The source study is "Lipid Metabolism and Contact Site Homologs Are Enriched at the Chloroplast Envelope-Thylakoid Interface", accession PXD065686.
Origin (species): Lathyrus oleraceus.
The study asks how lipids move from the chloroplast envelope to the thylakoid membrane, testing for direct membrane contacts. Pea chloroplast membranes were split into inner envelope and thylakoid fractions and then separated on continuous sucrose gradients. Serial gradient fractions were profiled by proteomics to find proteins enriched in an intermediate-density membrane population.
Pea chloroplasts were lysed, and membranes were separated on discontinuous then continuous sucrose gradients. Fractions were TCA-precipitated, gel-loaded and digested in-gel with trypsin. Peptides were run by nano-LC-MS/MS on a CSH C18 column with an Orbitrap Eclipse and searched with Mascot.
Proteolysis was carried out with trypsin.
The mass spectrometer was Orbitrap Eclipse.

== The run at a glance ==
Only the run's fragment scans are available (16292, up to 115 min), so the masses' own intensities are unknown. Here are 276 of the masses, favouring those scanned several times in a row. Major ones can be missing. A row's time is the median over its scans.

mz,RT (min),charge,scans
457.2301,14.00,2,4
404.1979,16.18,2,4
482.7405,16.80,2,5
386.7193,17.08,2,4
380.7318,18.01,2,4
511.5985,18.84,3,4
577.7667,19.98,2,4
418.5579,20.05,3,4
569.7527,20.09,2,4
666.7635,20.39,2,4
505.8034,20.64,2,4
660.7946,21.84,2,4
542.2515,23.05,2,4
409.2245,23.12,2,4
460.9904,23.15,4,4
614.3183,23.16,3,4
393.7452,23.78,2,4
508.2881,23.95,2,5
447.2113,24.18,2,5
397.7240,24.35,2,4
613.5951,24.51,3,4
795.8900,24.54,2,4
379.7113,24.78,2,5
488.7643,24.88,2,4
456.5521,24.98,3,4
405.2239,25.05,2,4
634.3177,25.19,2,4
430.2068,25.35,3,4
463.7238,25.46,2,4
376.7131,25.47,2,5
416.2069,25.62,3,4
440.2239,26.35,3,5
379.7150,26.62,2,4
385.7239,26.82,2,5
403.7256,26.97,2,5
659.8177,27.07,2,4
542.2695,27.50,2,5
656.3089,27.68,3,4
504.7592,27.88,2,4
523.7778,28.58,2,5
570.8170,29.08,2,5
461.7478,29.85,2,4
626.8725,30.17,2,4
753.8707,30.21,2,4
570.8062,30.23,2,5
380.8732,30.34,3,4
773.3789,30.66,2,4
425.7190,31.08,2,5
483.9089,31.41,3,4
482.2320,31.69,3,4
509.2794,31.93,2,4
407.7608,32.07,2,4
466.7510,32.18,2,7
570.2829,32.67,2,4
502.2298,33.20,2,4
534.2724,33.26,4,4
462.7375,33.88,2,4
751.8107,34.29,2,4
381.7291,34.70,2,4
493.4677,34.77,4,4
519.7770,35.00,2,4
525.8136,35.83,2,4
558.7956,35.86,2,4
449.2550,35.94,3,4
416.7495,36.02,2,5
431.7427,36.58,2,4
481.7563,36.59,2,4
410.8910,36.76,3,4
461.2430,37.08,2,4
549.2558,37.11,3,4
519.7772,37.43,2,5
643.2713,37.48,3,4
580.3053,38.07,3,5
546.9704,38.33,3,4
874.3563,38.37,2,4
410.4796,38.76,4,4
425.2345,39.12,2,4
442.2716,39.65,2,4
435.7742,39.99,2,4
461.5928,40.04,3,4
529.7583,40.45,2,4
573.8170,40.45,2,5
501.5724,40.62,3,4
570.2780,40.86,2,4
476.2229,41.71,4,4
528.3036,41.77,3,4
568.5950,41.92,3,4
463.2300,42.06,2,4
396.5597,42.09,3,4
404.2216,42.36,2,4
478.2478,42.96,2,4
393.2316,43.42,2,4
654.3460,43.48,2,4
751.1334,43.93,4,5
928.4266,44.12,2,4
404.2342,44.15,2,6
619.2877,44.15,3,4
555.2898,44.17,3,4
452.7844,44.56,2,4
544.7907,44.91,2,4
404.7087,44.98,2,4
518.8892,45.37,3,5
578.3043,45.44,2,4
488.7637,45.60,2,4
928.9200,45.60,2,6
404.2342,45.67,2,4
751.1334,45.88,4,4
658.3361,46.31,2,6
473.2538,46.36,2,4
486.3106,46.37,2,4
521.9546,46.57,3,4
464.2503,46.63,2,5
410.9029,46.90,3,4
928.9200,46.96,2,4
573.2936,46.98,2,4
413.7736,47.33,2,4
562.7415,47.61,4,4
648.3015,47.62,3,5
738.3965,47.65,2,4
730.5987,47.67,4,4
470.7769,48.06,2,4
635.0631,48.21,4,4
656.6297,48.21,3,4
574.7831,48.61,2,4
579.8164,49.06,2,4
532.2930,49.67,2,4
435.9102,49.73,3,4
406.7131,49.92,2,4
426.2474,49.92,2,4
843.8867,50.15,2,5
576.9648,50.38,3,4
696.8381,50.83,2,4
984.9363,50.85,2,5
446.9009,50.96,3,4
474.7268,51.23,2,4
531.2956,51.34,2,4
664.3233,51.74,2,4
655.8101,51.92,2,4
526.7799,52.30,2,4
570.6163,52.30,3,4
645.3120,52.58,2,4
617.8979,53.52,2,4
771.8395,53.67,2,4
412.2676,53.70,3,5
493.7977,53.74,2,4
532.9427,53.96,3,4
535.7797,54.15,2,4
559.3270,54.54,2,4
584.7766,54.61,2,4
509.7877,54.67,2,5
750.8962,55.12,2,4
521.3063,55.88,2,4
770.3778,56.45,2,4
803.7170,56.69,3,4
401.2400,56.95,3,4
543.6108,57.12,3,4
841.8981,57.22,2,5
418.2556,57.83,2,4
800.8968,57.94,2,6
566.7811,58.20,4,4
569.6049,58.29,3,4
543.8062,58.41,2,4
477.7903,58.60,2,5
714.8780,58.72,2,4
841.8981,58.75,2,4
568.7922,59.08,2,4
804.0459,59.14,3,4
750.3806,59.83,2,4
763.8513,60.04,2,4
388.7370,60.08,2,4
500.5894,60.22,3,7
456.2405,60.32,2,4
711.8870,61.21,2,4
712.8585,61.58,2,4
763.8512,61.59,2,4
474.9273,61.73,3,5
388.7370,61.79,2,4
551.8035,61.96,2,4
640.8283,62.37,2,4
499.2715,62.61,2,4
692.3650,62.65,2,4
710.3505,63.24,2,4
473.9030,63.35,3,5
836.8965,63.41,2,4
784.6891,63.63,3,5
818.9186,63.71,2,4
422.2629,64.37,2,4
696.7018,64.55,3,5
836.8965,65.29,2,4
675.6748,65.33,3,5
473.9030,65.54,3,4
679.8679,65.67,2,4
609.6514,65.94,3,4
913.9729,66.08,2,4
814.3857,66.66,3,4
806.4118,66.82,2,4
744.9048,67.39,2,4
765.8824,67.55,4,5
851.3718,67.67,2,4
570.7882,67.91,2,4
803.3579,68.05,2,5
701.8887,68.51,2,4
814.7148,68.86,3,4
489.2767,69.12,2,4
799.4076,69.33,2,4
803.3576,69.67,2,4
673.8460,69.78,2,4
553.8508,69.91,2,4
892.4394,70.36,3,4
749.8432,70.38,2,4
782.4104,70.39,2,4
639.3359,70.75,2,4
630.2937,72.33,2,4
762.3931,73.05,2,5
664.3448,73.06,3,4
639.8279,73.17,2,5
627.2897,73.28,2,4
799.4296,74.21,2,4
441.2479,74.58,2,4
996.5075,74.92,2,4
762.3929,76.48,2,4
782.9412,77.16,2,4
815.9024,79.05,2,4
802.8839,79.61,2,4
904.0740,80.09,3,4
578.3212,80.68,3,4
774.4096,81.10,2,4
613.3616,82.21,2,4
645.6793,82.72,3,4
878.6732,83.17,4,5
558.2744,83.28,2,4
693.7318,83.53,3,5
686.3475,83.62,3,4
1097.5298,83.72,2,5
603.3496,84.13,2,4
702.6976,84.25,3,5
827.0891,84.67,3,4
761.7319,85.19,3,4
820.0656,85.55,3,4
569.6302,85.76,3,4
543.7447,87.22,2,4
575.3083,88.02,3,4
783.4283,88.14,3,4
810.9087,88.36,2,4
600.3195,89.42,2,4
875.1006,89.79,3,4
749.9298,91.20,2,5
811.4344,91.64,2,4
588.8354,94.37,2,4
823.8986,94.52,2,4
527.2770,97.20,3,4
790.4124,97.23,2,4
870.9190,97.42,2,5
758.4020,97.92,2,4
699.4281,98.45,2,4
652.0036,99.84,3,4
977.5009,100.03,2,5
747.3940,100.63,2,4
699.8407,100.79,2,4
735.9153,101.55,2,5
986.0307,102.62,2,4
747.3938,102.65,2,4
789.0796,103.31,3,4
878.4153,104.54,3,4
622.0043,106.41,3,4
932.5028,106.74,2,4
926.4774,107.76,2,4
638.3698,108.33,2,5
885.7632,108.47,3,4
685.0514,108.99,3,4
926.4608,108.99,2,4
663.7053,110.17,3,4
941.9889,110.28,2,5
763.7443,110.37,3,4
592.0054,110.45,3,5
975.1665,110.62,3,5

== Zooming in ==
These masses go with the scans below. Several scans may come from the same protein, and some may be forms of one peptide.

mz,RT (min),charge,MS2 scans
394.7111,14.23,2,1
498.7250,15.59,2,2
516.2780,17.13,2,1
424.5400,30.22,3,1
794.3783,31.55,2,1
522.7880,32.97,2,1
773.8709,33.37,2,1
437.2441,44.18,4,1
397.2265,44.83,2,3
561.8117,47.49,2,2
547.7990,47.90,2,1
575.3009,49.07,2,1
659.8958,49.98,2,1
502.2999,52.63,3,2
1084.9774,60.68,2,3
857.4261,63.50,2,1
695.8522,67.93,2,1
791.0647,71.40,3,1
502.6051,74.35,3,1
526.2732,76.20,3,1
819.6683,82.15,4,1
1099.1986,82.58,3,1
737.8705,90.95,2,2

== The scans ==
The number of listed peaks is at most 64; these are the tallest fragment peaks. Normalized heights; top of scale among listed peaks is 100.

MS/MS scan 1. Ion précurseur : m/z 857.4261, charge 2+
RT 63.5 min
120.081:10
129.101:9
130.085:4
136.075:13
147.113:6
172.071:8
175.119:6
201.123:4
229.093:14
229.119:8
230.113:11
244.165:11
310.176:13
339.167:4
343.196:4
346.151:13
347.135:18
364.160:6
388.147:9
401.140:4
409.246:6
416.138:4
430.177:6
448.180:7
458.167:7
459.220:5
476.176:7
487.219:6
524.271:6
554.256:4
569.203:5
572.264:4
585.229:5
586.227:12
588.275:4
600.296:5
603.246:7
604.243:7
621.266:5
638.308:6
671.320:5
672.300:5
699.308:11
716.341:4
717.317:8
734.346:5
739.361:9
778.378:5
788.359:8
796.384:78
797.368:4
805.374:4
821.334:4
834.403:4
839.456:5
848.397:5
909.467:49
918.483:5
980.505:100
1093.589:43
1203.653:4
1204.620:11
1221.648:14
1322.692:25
Identified fragments:
y9 980.505
y7 796.384
y8 909.467
y10 1093.589
y12 1322.692
y11 1221.648
b3 229.093
y2 310.176
imm Y 136.075
int(TQ) 230.113
y11-NH3 1204.620
y1-H2O 129.101
y6 739.361
int(GTND) 388.147
b2 172.071
b7-NH3 717.317
b8-NH3 788.359
b5-NH3 476.176
b6-H2O 603.246
y4 524.271
y3 409.246
y5 638.308
y1 147.113
y7-H2O 778.378
b6 621.266
b7 734.346
y1-NH3 130.085
int(TQI) 343.196
b7-H2O 716.341
Proposed sequence: GNGYTQIAIGTNDVYK [99%]
Protein: lactoylglutathione lyase (KIW84_050742, A0A9D4WKA8)

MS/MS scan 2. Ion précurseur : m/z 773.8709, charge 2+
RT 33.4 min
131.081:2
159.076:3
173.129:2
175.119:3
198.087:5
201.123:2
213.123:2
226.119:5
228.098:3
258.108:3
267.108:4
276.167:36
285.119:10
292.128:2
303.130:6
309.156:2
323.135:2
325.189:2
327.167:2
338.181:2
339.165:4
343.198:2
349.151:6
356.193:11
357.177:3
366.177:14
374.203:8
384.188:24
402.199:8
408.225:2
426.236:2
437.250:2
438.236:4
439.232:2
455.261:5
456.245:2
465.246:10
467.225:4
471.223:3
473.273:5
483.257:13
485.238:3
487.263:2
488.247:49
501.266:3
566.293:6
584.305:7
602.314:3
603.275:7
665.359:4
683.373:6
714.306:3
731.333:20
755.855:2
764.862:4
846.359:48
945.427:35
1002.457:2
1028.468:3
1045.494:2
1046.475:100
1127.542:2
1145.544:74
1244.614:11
Identified fragments: nothing assigned
Proposed sequence: unidentified

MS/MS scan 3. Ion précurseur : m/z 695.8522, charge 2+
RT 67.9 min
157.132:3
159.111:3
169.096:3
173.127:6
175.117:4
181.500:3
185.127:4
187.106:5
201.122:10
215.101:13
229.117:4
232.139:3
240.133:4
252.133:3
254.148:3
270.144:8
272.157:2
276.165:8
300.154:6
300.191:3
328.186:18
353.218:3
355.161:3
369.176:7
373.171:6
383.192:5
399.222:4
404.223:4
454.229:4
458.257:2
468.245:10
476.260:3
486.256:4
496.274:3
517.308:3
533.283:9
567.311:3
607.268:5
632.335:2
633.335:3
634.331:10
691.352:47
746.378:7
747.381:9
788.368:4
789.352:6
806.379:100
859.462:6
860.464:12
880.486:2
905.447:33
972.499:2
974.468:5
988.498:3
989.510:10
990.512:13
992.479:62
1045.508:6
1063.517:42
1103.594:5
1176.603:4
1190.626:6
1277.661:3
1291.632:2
Identified fragments: nothing assigned
Proposed sequence: not identified
Some peaks fit a peptide that may have been co-isolated: LSSLELNDLTQR, charge 2, m/z 694.87; its peaks: y1 175.117, b2 201.122, y3 404.223, y4 517.308, y5 632.335, y6 746.378, y7 859.462

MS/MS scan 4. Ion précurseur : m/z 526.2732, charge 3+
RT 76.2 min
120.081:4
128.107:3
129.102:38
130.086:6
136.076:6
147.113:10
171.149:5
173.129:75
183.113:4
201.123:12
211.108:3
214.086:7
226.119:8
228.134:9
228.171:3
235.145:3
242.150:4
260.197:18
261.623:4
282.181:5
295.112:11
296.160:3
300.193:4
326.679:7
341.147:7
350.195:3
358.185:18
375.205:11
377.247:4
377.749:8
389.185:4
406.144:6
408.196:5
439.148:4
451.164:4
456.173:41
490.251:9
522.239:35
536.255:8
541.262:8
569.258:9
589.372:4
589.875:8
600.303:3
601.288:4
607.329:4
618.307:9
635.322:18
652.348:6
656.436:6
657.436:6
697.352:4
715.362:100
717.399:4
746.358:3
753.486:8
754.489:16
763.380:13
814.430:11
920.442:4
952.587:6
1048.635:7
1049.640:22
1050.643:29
Identified fragments:
y6 715.362
int(PQDD) 456.173
y1-H2O 129.102
b4 522.239
y2 260.197
y6(2+) 358.185
b5 635.322
b6 763.380
y7 814.430
b3 375.205
y1 147.113
y5 618.307
b2 228.134
y4 490.251
int(PQDDI) 569.258
int(QFM[Oxidation]L) 536.255
int(PQD) 341.147
y1-NH3 130.086
int(FM[Oxidation]L) 408.196
a5 607.329
imm F 120.081
int(M[Oxidation]LQ) 389.185
y6-H2O 697.352
y5-NH3 601.288
y5-H2O 600.303
b6-NH3 746.358
b2-NH3 211.108
Proposed sequence: VQFM[Oxidation]LQVPQDDIK [99%]
Protein: Outer envelope pore protein 37, chloroplastic (OEP37, Q4LDF9)
Probably co-isolated: SIVVKPPTPPVSLLK, charge 3, m/z 525.67; its peaks: b2 201.123, b3 300.193, y6 656.436, y7 753.486, y10 1048.635

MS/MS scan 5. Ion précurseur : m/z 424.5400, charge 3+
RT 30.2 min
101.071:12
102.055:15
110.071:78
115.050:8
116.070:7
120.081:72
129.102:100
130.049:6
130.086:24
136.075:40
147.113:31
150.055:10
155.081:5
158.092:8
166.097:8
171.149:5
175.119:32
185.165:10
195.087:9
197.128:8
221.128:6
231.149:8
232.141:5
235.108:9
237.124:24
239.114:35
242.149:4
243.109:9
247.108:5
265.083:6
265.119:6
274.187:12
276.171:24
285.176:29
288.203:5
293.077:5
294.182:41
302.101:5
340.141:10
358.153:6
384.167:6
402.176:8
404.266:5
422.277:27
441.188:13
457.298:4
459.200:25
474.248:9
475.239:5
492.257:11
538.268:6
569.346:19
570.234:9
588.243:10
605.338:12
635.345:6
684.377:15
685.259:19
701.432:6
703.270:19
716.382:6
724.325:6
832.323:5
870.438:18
Identified fragments:
y1-H2O 129.102
imm H 110.071
imm F 120.081
y2 294.182
imm Y 136.075
b2 239.114
y1 147.113
y4(2+) 285.176
y3 422.277
b4 459.200
int(TY-CO) 237.124
y1-NH3 130.086
y2-H2O 276.171
b6 703.270
y4 569.346
b6-H2O 685.259
y7 870.438
y5 684.377
imm E 102.055
b4-H2O 441.188
b5 588.243
b5-H2O 570.234
b3 402.176
int(DFKF) 538.268
b3-H2O 384.167
int(TY) 265.119
y3-H2O 404.266
b7-H2O 832.323
int(GED) 302.101
int(TY-H2O) 247.108
Proposed sequence: HTYGEDFKFK [99%]
Protein: Outer envelope pore protein 37, chloroplastic (OEP37, Q4LDF9)

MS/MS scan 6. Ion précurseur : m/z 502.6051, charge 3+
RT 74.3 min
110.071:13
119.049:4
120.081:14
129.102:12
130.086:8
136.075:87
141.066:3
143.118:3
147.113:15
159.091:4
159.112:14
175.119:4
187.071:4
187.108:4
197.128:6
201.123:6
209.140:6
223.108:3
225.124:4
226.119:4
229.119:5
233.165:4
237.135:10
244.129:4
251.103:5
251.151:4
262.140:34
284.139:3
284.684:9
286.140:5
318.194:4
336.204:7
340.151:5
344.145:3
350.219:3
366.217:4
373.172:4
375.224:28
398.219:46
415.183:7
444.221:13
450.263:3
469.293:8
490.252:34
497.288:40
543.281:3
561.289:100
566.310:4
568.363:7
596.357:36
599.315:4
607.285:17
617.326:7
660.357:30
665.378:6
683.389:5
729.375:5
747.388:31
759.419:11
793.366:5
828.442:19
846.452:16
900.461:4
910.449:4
Identified fragments:
y5 561.289
imm Y 136.075
b3 398.219
b4 497.288
b5 596.357
y2 262.140
y4 490.252
y7 747.388
y6 660.357
y3 375.224
b7-H2O 828.442
b7 846.452
y1 147.113
int(SV-CO) 159.112
imm F 120.081
imm H 110.071
y1-H2O 129.102
b6 759.419
int(HV) 237.135
y1-NH3 130.086
a4 469.293
a5 568.363
int(HVV) 336.204
int(ADLD) 415.183
int(DL-CO) 201.123
int(HV-CO) 209.140
int(DL) 229.119
y7-H2O 729.375
int(YS) 251.103
int(VAD) 286.140
y2-H2O 244.129
y8 910.449
a2 233.165
int(LH) 251.151
int(SV) 187.108
int(AD) 187.071
int(SVAD) 373.172
int(LHV) 350.219
int(DLD) 344.145
y5-H2O 543.281
int(YS-CO) 223.108
Proposed sequence: FLHVVYSVADLDK [99%]
Protein: lactoylglutathione lyase (KIW84_050742, A0A9D4WKA8)

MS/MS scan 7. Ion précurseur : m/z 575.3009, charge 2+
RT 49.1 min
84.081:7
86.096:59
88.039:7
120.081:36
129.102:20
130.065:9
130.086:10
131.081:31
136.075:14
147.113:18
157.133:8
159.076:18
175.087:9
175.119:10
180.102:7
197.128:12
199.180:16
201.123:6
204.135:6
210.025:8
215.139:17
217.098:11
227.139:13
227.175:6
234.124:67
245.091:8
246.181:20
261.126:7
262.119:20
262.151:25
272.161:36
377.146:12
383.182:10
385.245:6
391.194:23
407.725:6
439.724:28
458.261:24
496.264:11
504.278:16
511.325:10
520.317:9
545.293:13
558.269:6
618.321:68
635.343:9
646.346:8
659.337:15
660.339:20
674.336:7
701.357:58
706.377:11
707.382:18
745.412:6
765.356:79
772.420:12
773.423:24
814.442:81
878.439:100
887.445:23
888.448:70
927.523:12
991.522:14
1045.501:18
Identified fragments:
y7 878.439
y7-CH4SO 814.442
y6 765.356
b8 888.448
y5 618.321
imm L/I 86.096
y6-CH4SO 701.357
b3 272.161
a2 131.081
y7(2+) 439.724
y2 262.151
y3 391.194
b2 159.076
y4 504.278
int(IL-CO) 199.180
y8 991.522
y8-CH4SO 927.523
y8(2+) 496.264
y6(2+) 383.182
y1 175.119
int(LM[Oxidation]) 261.126
int(IL) 227.175
y7-CH4SO(2+) 407.725
b4 385.245
Proposed sequence: SAILM[Oxidation]NLESR [99%]
Protein: Complex III subunit II (KIW84_070535, A0A9D4VI25)
Probably co-isolated: NFDLNSPDVK, charge 2, m/z 574.78; its peaks: y1 147.113, y2 246.181, b2 262.119, b3 377.146, y4 458.261, y5 545.293, y6 659.337, y7 772.420, y8 887.445

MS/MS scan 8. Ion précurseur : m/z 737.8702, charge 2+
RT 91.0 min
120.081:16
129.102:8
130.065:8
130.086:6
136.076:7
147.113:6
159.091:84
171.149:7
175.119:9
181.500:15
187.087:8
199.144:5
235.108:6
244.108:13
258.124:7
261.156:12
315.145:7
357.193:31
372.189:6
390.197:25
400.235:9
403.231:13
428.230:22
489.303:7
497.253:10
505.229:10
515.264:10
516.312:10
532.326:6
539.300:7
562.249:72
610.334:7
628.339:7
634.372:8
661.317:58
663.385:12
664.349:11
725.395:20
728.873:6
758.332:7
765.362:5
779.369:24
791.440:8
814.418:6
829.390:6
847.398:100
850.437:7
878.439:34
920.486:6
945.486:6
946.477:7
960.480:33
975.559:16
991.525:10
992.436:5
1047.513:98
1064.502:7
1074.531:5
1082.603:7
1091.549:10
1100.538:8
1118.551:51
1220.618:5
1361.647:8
Identified fragments:
y8 847.398
y10 1047.513
imm W 159.091
y6 562.249
y7 661.317
y11 1118.551
y9 960.480
b3 357.193
y4 390.197
b4 428.230
int(GW) 244.108
y3 261.156
y5 505.229
b5 515.264
b5-H2O 497.253
a4 400.235
y1-H2O 129.102
y13 1361.647
y11-H2O 1100.538
int(GWA) 315.145
b6-H2O 610.334
int(WA) 258.124
prec-H2O(2+) 728.873
y1 147.113
y4-H2O 372.189
y1-NH3 130.086
y8-H2O 829.390
Proposed sequence: LGWASLWVGDEGGK [99%]
Protein: Outer envelope pore protein 37, chloroplastic (OEP37, Q4LDF9)

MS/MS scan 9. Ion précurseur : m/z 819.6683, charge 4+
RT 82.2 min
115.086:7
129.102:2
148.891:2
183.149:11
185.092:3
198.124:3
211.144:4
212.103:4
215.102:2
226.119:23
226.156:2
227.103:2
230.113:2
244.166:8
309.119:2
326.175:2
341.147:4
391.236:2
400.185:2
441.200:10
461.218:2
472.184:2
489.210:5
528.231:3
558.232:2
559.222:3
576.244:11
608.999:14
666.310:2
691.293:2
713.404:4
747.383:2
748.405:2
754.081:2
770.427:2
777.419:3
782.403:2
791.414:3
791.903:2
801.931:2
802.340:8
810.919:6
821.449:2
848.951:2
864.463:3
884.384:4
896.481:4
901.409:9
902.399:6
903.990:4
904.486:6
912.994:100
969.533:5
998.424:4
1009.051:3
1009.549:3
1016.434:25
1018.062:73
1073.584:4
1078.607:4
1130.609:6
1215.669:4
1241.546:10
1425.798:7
Identified fragments:
y16(2+) 912.994
y18(2+) 1018.062
b9 1016.434
int(PQ) 226.119
y16(3+) 608.999
b5 576.244
int(PL-CO) 183.149
b11 1241.546
int(PEVD) 441.200
b8 901.409
y2 244.166
b7 802.340
y12 1425.798
y16-NH3(2+) 904.486
y20(2+) 1130.609
b4 489.210
y17(2+) 969.533
y16-H2O(2+) 903.990
y9 1078.607
y19-NH3(2+) 1073.584
b2 212.103
int(PL) 211.144
b9-H2O 998.424
y10 1215.669
y12(2+) 713.404
int(DPQ) 341.147
b8-NH3 884.384
b5-NH3 559.222
y18-NH3(2+) 1009.549
int(PQ-CO) 198.124
y15(2+) 864.463
int(SP) 185.092
y18-H2O(2+) 1009.051
b5-H2O 558.232
y13(2+) 770.427
int(PSTN) 400.185
y1-H2O 129.102
int(PE) 227.103
y20(3+) 754.081
int(PEVDPQ) 666.310
b4-NH3 472.184
y3 391.236
a4 461.218
y2-H2O 226.156
int(VD) 215.102
b3-NH3 309.119
Proposed sequence: NPNYSPEVDPQPLPSTNPIHSRPIFSFPK [99%]
Protein: Outer envelope pore protein 37, chloroplastic (OEP37, Q4LDF9)

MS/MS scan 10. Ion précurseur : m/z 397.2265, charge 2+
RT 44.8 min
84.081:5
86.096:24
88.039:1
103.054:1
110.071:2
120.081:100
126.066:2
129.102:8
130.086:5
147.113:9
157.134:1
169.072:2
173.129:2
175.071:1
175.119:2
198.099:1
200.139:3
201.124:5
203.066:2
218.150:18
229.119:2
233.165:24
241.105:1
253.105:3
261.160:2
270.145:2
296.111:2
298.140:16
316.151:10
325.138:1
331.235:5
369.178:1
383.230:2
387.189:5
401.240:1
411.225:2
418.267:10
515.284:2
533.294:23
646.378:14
Identified fragments:
imm F 120.081
a2 233.165
imm L/I 86.096
y5 533.294
y2 218.150
int(LDS-H2O) 298.140
y6 646.378
y4 418.267
int(LDS) 316.151
y1 147.113
y1-H2O 129.102
y2-NH3 201.124
imm K-NH3 84.081
y1-NH3 130.086
y3 331.235
int(DSLA) 387.189
y2-H2O 200.139
int(DS) 203.066
int(LD) 229.119
y5-H2O 515.284
b2 261.160
y4-NH3 401.240
int(DS-CO) 175.071
imm D 88.039
Proposed sequence: FLDSLAK [99%]
Protein: Outer envelope pore protein 37, chloroplastic (OEP37, Q4LDF9)

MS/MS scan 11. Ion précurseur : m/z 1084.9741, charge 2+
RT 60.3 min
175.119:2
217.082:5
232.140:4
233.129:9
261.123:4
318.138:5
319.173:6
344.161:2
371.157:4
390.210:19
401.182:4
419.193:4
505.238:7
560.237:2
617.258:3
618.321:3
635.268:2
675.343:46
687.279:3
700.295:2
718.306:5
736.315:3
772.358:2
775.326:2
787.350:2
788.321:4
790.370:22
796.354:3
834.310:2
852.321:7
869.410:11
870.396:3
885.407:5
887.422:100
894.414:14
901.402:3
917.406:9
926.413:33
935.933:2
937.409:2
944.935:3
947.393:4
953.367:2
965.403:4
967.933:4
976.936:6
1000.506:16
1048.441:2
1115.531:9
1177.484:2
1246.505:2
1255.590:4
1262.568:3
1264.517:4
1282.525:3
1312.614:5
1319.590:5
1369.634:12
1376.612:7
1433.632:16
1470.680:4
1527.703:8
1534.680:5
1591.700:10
Identified fragments: nothing assigned
Proposed sequence: unassigned

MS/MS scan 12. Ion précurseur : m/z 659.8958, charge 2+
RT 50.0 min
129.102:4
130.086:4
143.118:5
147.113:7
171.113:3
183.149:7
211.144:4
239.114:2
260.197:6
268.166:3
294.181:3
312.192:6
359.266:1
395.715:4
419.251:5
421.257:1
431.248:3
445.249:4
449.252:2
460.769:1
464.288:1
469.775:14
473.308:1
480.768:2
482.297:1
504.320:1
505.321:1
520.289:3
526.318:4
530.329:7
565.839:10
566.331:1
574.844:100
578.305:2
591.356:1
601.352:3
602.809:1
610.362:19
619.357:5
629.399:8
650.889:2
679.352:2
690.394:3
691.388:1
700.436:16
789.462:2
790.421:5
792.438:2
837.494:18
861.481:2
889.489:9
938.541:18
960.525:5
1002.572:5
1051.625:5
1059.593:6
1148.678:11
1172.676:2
Identified fragments:
y11(2+) 574.844
y12(2+) 610.362
y9 938.541
y8 837.494
y7 700.436
y9(2+) 469.775
y11 1148.678
y11-H2O(2+) 565.839
y6 629.399
int(PL-CO) 183.149
y1 147.113
y5 530.329
y2 260.197
b11 1059.593
int(PLT) 312.192
y8(2+) 419.251
y10 1051.625
a2 143.118
b10 960.525
b6 619.357
int(PL) 211.144
y10(2+) 526.318
y1-H2O 129.102
y1-NH3 130.086
b6-H2O 601.352
int(PLTHA) 520.289
b2 171.113
b3 268.166
b7 690.394
int(PLT-H2O) 294.181
b8 789.462
int(PLTH) 449.252
b10(2+) 480.768
b12 1172.676
prec-H2O(2+) 650.889
int(TH) 239.114
y11-NH3(2+) 566.331
b5 482.297
y3 359.266
b5-H2O 464.288
y9-H2O(2+) 460.769
y4 473.308
Proposed sequence: VAPLTHAVGNVLK [99%]
Protein: Triose phosphate/phosphate translocator, chloroplastic (P21727)

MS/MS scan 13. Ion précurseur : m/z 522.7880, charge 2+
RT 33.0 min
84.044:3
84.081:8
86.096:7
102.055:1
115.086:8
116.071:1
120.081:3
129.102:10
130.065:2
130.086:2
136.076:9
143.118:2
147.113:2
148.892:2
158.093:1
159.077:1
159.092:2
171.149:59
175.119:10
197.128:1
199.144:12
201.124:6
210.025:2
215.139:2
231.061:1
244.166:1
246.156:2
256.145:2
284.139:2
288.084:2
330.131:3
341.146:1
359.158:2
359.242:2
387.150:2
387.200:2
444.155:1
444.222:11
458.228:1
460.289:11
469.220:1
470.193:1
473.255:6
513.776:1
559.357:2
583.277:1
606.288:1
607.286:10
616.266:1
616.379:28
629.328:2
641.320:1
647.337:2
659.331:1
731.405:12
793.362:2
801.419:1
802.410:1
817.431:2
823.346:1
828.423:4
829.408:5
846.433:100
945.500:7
Identified fragments: nothing assigned
Proposed sequence: not identified

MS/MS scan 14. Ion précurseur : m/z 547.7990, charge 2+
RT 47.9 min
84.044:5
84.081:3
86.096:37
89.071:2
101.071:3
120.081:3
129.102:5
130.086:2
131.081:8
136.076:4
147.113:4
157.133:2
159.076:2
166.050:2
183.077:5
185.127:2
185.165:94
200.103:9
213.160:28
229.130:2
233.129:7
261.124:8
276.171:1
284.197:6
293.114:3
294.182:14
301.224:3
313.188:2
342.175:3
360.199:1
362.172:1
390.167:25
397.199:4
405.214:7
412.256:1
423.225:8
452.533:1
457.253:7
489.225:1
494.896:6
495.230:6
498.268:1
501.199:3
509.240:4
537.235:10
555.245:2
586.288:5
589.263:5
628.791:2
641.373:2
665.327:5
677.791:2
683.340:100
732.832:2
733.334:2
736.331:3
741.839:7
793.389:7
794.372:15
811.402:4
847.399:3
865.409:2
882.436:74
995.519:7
Identified fragments:
y5 683.340
a2 185.165
y7 882.436
imm L/I 86.096
b2 213.160
int(PYE) 390.167
y6-NH3 794.372
y2 294.182
int(PYEF) 537.235
int(AQ) 200.103
y3 423.225
int(PY) 261.124
y3-H2O 405.214
y6-H2O 793.389
y8 995.519
int(PY-CO) 233.129
b3 284.197
y4 586.288
y1-H2O 129.102
imm E-H2O 84.044
y5-H2O 665.327
imm Y 136.076
y6 811.402
y1 147.113
y6-H2O(2+) 397.199
imm F 120.081
imm Q 101.071
imm K-NH3 84.081
int(YE) 293.114
y5(2+) 342.175
int(IAQ) 313.188
y7-NH3 865.409
y1-NH3 130.086
int(IA-CO) 157.133
int(IA) 185.127
y2-H2O 276.171
b4 412.256
y8(2+) 498.268
Proposed sequence: VIAQPYEFK [99%]
Protein: peptidylprolyl isomerase (KIW84_050279, A0A9D4WL78)

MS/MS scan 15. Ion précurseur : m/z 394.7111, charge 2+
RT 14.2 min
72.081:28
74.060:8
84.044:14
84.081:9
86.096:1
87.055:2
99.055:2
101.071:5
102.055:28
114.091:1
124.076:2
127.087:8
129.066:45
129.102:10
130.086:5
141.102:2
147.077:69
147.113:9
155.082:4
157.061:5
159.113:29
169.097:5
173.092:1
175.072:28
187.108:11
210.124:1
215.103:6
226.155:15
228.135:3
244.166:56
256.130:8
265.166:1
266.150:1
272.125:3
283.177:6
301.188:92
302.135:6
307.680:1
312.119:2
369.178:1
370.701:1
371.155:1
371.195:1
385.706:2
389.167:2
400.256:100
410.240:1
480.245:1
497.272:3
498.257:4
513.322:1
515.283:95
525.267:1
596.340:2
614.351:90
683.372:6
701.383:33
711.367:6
Identified fragments:
y4 400.256
y5 515.283
y3 301.188
y6 614.351
a2 147.077
y2 244.166
y7 701.383
int(SV-CO) 159.113
imm V 72.081
b2 175.072
y2-H2O 226.155
int(SV) 187.108
y1-H2O 129.102
imm K-NH3 84.081
y1 147.113
int(GP-CO) 127.087
b3-H2O 256.130
int(VD) 215.103
int(SVD) 302.135
y3-H2O 283.177
y7-H2O 683.372
int(SV-H2O) 169.097
y1-NH3 130.086
b2-H2O 157.061
int(GP) 155.082
y5-NH3 498.257
y5-H2O 497.272
int(DVG) 272.125
b4 389.167
y6-H2O 596.340
prec-H2O(2+) 385.706
int(DVGP) 369.178
b4-H2O 371.155
y6(2+) 307.680
int(VDVG) 371.195
Proposed sequence: SSVDVGPK [99%]
Protein: Outer envelope pore protein 37, chloroplastic (OEP37, Q4LDF9)

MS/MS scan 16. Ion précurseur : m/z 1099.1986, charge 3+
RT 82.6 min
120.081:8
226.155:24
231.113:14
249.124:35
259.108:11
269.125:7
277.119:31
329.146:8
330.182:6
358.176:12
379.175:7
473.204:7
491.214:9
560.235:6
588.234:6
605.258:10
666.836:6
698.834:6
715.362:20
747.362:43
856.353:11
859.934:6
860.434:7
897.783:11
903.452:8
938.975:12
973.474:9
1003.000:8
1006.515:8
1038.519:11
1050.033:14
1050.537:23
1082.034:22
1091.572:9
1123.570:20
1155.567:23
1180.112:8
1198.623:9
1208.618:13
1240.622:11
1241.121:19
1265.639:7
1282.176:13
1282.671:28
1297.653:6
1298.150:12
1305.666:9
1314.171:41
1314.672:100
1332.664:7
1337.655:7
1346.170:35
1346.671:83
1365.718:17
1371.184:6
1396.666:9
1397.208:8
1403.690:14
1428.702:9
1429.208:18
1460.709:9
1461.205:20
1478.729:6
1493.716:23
Identified fragments:
y25-CH4SO(2+) isotope 1314.672
y25(2+) isotope 1346.671
y13(2+) 747.362
y25-CH4SO(2+) 1314.171
a2 249.124
y25(2+) 1346.170
b2 277.119
y20-CH4SO(2+) isotope 1050.537
y13 1493.716
y21(2+) 1155.567
y20(2+) 1082.034
y21-CH4SO(2+) 1123.570
y13-CH4SO(2+) 715.362
y27(2+) isotope 1461.205
y23(2+) isotope 1241.121
y27-CH4SO(2+) isotope 1429.208
y20-CH4SO(2+) 1050.033
y23-CH4SO(2+) 1208.618
y24(2+) isotope 1298.150
b3-H2O 358.176
y17(2+) 938.975
b2-H2O 259.108
b8-NH3 856.353
y23(2+) 1240.622
y19(2+) 1038.519
b5 605.258
y27(2+) 1460.709
y27-CH4SO(2+) 1428.702
y12 1396.666
b4 491.214
y16(2+) 903.452
imm F 120.081
y19-CH4SO(2+) 1006.515
y18(2+) 1003.000
int(VDN) 329.146
b4-H2O 473.204
y12-CH4SO 1332.664
int(PNG) 269.125
y15(2+) isotope 860.434
y3 379.175
y24-CH4SO(2+) 1265.639
y25-NH3(2+) 1337.655
y24(2+) 1297.653
y12-CH4SO(2+) 666.836
b5-NH3 588.234
y15(2+) 859.934
y12(2+) 698.834
b28-H2O(2+) 1478.729
Proposed sequence: EFVDNPNGLFSAQASPKPPPAM[Oxidation]YTIVEGM[Oxidation]R [99%]
Protein: peptidylprolyl isomerase (KIW84_050279, A0A9D4WL78)

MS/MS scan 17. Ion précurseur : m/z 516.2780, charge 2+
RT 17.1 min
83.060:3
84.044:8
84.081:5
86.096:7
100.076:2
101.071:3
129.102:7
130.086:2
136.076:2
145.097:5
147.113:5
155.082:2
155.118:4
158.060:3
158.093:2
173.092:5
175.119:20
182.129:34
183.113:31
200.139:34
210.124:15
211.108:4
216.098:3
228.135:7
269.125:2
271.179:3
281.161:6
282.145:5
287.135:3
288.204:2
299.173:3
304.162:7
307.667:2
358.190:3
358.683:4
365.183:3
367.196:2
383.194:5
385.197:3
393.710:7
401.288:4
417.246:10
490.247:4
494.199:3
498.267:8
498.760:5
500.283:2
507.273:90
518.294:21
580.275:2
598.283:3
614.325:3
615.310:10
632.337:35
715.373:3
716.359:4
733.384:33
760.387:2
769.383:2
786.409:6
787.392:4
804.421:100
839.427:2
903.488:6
Identified fragments:
y7 804.421
prec-H2O(2+) 507.273
y5 632.337
a2 200.139
y6 733.384
y4 518.294
y1 175.119
b2-H2O 210.124
b6 615.310
y3 417.246
imm E-H2O 84.044
y2 304.162
b2 228.135
imm L/I 86.096
y7-H2O(2+) 393.710
b3-H2O 281.161
y7-H2O 786.409
y8 903.488
int(AT-CO) 145.097
int(AT) 173.092
b3-NH3 282.145
b4-NH3 383.194
y6-NH3 716.359
y7-NH3 787.392
y6-NH3(2+) 358.683
b2-NH3 211.108
a3 271.179
y6-H2O(2+) 358.190
y6-H2O 715.373
y5-H2O 614.325
int(TN) 216.098
a1 101.071
y2-NH3 287.135
b6-NH3 598.283
b3 299.173
y6(2+) 367.196
int(AT-H2O) 155.082
b8-H2O 839.427
y1-NH3 158.093
y4-H2O 500.283
y5-H2O(2+) 307.667
Proposed sequence: QVATNTLER [99%]
Protein: Triose phosphate/phosphate translocator, chloroplastic (P21727)

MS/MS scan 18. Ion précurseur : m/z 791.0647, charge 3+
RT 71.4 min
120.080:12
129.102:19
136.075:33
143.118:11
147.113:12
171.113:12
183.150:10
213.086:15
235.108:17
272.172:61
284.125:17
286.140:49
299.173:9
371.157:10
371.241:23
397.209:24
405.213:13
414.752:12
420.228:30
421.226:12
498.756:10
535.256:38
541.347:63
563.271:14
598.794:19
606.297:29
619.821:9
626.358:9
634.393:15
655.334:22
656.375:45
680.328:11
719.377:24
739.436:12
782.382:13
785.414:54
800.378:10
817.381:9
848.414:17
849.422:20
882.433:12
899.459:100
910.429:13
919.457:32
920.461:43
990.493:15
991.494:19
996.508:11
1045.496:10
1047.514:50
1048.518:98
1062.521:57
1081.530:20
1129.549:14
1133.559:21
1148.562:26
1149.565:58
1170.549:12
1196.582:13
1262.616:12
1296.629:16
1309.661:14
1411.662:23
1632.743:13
Identified fragments:
y8 899.459
y5 541.347
y2 272.172
y9 1062.521
y7 785.414
int(DGL) 286.140
y6 656.375
imm Y 136.075
b4 397.209
y3 371.241
b13(2+) 655.334
y10 1133.559
int(PDA) 284.125
b13 1309.661
y21(2+) 1129.549
y15 1632.743
y8-NH3 882.433
b7 739.436
y11 1262.616
y9-NH3 1045.496
a2 183.150
int(PTGD) 371.157
b12(2+) 619.821
Proposed sequence: IPDALKTPTGDEAYNEDGLVPR [99%]
Protein: Delta-aminolevulinic acid dehydratase, chloroplastic (HEMB, P30124)

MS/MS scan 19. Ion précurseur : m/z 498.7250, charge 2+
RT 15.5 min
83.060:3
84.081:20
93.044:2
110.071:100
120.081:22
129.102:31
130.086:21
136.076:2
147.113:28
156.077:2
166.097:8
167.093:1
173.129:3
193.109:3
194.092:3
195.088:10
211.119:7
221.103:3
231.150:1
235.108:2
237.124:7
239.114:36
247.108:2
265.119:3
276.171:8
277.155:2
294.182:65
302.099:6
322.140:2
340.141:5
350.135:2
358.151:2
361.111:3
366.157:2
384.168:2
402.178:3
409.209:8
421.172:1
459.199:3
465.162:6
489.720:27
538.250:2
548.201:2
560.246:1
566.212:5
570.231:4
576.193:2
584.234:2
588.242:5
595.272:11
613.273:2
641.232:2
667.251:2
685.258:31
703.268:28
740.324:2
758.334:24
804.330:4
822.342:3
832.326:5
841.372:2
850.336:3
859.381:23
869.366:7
Against scan 5, the neutral mass is about 275.16 Da lighter. Shared peaks include scan 5's b2, b3, b4, b5, b6, y1 and y2. Moved by the same mass: scan 5's y5 to 409.209 (y3 here), y7 to 595.272 (y5 here).
Identified fragments:
imm H 110.071
y2 294.182
b2 239.114
y1-H2O 129.102
b6-H2O 685.258
y1 147.113
b6 703.268
prec-H2O(2+) 489.720
y6 758.334
y7 859.381
imm F 120.081
y1-NH3 130.086
imm K-NH3 84.081
y5 595.272
y3 409.209
y2-H2O 276.171
a2 211.119
int(TY-CO) 237.124
int(YGED) 465.162
int(GED) 302.099
b5 588.242
b7-H2O 832.326
b5-H2O 570.231
int(TY) 265.119
b7 850.336
a7 822.342
b2-H2O 221.103
b3 402.178
b4 459.199
y7-H2O 841.372
imm Y 136.076
y2-NH3 277.155
y4 538.250
int(TY-H2O) 247.108
b3-H2O 384.168
int(TYG) 322.140
int(YGE) 350.135
y6-H2O 740.324
a5 560.246
Proposed sequence: HTYGEDFK [99%]
Protein: Outer envelope pore protein 37, chloroplastic (OEP37, Q4LDF9)

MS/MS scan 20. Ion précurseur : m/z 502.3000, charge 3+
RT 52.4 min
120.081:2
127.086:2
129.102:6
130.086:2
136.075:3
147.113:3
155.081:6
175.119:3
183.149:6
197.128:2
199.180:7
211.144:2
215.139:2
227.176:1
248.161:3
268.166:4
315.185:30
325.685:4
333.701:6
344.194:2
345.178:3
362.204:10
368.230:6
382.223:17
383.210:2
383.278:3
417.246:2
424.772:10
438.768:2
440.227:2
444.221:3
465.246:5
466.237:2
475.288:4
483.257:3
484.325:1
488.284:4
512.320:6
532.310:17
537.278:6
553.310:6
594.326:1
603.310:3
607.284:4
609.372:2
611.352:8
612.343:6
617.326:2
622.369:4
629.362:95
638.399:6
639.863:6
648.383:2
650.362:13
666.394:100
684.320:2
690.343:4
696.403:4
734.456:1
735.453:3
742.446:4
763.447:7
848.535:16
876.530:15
Identified fragments:
b6 666.394
y6 629.362
y6(2+) 315.185
b7(2+) 382.223
y5 532.310
a8 848.535
b8 876.530
y3 362.204
y6-H2O 611.352
a2 199.180
b7 763.447
y12(2+) 639.863
y1-H2O 129.102
b4 512.320
int(PL-CO) 183.149
int(PG) 155.081
a6 638.399
b6(2+) 333.701
y7 742.446
y4 475.288
int(GPL) 268.166
y13(2+) 696.403
y10-H2O(2+) 488.284
a7 735.453
int(PGINT) 483.257
y2 248.161
y3-NH3 345.178
y1 147.113
b3 383.278
int(REPG) 440.227
b6-H2O 648.383
y1-NH3 130.086
int(PL) 211.144
y3-H2O 344.194
b5 609.372
b8(2+) 438.768
int(PG-CO) 127.086
a4 484.325
b2 227.176
Proposed sequence: IIREPGPLPGINTK [99%]
Protein: lactoylglutathione lyase (KIW84_050742, A0A9D4WKA8)

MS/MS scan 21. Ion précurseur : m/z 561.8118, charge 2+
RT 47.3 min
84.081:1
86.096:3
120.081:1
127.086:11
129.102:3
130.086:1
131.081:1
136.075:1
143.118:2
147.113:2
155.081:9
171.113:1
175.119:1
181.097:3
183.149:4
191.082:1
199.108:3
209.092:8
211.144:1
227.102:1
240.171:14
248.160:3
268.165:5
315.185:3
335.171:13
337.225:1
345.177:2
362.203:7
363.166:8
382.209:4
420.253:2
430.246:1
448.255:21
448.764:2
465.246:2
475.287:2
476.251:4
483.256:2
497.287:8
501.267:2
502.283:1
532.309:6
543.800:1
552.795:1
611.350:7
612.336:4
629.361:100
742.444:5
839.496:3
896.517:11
Compared with scan 20, this peptide measures about 382.27 Da lighter. Shared peaks include scan 20's y1, y2, y3, y4, y5, y6, y6(2+) and y7. Moved by the same mass: that scan's b5 to 227.102 (b2 here).
Identified fragments:
y6 629.361
int(PG-CO) 127.086
y9 896.517
int(PG) 155.081
b2-H2O 209.092
b4-H2O 363.166
y10(2+) 497.287
y6-H2O 611.350
y3 362.203
y5 532.309
int(GPL) 268.165
y7 742.444
int(PGIN) 382.209
y6-NH3 612.336
int(PL-CO) 183.149
b5-H2O 476.251
y8 839.496
y1-H2O 129.102
a2 199.108
imm L/I 86.096
y6(2+) 315.185
y2 248.160
int(PGINT) 483.256
y1 147.113
y9(2+) 448.764
int(GI-CO) 143.118
y4 475.287
y8(2+) 420.253
y3-NH3 345.177
int(PL) 211.144
y1-NH3 130.086
int(GI) 171.113
b2 227.102
imm K-NH3 84.081
Proposed sequence: EPGPLPGINTK [99%]
Protein: lactoylglutathione lyase (KIW84_050742, A0A9D4WKA8)

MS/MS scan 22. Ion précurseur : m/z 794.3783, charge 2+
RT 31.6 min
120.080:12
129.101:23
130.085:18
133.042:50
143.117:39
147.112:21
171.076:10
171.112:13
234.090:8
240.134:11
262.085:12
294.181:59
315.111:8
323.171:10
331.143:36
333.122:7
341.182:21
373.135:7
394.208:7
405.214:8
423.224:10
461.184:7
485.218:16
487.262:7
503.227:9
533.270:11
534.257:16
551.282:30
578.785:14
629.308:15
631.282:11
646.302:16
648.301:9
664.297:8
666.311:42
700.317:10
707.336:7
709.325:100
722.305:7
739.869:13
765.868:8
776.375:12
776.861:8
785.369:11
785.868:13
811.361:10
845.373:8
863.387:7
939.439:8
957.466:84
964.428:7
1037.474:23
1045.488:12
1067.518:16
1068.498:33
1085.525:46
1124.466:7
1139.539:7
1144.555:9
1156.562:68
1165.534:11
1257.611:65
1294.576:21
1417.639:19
Identified fragments:
y11(2+) 709.325
y7 957.466
y9 1156.562
y10 1257.611
y2 294.181
imm C(cam) 133.042
y8 1085.525
y5 666.311
a2 143.117
b3 331.143
y8-NH3 1068.498
y4 551.282
y1-H2O 129.101
b9 1037.474
b11 1294.576
y1 147.112
y11 1417.639
y1-NH3 130.085
y4-NH3 534.257
b5-H2O 485.218
y8-H2O 1067.518
y10(2+) 629.308
y9(2+) 578.785
b2 171.112
prec-NH3(2+) 785.868
int(C[Carbamidomethyl]T) 262.085
imm F 120.080
b6 631.282
y4-H2O 533.270
b10 1165.534
prec-H2O(2+) 785.369
y11-H2O(2+) 700.317
y3 423.224
b5 503.227
y5-H2O 648.301
int(C[Carbamidomethyl]T-CO) 234.090
y3-H2O 405.214
int(C[Carbamidomethyl]TA-H2O) 315.111
y12(2+) 765.868
int(C[Carbamidomethyl]TA) 333.122
y9-NH3 1139.539
int(DQE) 373.135
int(C[Carbamidomethyl]TAQ) 461.184
Proposed sequence: GLC[Carbamidomethyl]TAQYKDQEFK [99%]
Protein: Outer envelope pore protein 37, chloroplastic (OEP37, Q4LDF9)

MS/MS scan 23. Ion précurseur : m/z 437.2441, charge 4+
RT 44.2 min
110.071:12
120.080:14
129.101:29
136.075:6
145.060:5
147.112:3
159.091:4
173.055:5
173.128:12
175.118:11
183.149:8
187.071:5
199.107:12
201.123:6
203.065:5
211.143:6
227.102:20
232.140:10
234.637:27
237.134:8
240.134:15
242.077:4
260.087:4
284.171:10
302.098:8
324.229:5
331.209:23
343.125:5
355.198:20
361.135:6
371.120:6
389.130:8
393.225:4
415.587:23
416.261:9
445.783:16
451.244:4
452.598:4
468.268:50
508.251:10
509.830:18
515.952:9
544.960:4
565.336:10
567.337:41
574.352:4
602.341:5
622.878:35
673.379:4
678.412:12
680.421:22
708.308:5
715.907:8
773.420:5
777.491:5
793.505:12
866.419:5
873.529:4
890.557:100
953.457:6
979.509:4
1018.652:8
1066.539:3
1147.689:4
Identified fragments:
y8 890.557
y4 468.268
y5 567.337
y11(2+) 622.878
y4(2+) 234.637
y3 331.209
y11(3+) 415.587
y6 680.421
int(PEK) 355.198
int(EP) 227.102
y9(2+) 509.830
y8(2+) 445.783
int(EP-CO) 199.107
y7 793.505
a2 173.128
imm H 110.071
y1 175.118
y2 232.140
y5(2+) 284.171
int(PEKPL) 565.336
y14(3+) 515.952
int(SN[Deamidated]GE) 389.130
int(N[Deamidated]GE) 302.098
y9 1018.652
int(VH) 237.134
int(PL-CO) 183.149
y13(2+) 715.907
b9 953.457
int(PL) 211.143
b2 201.123
int(N[Deamidated]G-CO) 145.060
int(PLI) 324.229
int(N[Deamidated]G) 173.055
int(GE) 187.071
int(SN[Deamidated]) 203.065
y14(2+) 773.420
int(SN[Deamidated]G) 260.087
y15(3+) 544.960
int(VHVG) 393.225
y10 1147.689
int(SN[Deamidated]G-H2O) 242.077
y4-NH3 451.244
y8-NH3 873.529
y10(2+) 574.352
b10 1066.539
Proposed sequence: LSN[Deamidated]GEPEKPLIVHVGR [99%]
Protein: Sulfoquinovosyl transferase sqd2 (KIW84_034248, A0A9D4XY39)

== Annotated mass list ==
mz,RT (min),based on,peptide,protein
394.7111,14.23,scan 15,SSVDVGPK,OEP37
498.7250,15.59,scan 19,HTYGEDFK,OEP37
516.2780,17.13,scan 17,QVATNTLER,"Triose phosphate/phosphate translocator, chloroplastic (P21727)"
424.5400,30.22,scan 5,HTYGEDFKFK,OEP37
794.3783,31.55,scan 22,GLC[Carbamidomethyl]TAQYKDQEFK,OEP37
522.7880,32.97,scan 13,unassigned,-
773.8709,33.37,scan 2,unassigned,-
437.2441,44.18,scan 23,LSN[Deamidated]GEPEKPLIVHVGR,Sulfoquinovosyl transferase sqd2 (A0A9D4XY39)
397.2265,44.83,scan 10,FLDSLAK,OEP37
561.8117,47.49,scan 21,EPGPLPGINTK,lactoylglutathione lyase (A0A9D4WKA8)
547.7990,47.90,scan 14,VIAQPYEFK,peptidylprolyl isomerase (A0A9D4WL78)
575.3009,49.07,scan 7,SAILM[Oxidation]NLESR,Complex III subunit II (A0A9D4VI25)
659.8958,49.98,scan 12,VAPLTHAVGNVLK,"Triose phosphate/phosphate translocator, chloroplastic (P21727)"
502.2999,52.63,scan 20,IIREPGPLPGINTK,lactoylglutathione lyase (A0A9D4WKA8)
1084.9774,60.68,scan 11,unassigned,-
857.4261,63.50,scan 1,GNGYTQIAIGTNDVYK,lactoylglutathione lyase (A0A9D4WKA8)
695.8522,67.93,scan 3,unassigned,-
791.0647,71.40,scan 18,IPDALKTPTGDEAYNEDGLVPR,HEMB
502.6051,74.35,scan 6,FLHVVYSVADLDK,lactoylglutathione lyase (A0A9D4WKA8)
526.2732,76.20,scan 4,VQFM[Oxidation]LQVPQDDIK,OEP37
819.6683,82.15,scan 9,NPNYSPEVDPQPLPSTNPIHSRPIFSFPK,OEP37
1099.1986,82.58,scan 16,EFVDNPNGLFSAQASPKPPPAM[Oxidation]YTIVEGM[Oxidation]R,peptidylprolyl isomerase (A0A9D4WL78)
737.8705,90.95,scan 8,LGWASLWVGDEGGK,OEP37

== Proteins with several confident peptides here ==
- Scans 1, 6, 20 and 21: 4 peptides of lactoylglutathione lyase (KIW84_050742, A0A9D4WKA8). These scans cover residues 93-105, 289-304 and 316-329 of its 354 residues.
- Scans 4, 5, 8, 9, 10, 15, 19 and 22: 8 peptides of Outer envelope pore protein 37, chloroplastic (OEP37, Q4LDF9). These scans cover residues 7-35, 60-66, 106-113, 196-208, 262-271, 280-293 and 303-315 of its 329 residues.
- Scans 12 and 17: 2 peptides of Triose phosphate/phosphate translocator, chloroplastic (P21727). These scans cover residues 330-351 of its 402 residues.
- Scans 14 and 16: 2 peptides of peptidylprolyl isomerase (KIW84_050279, A0A9D4WL78). These scans cover residues 149-157 and 169-198 of its 239 residues.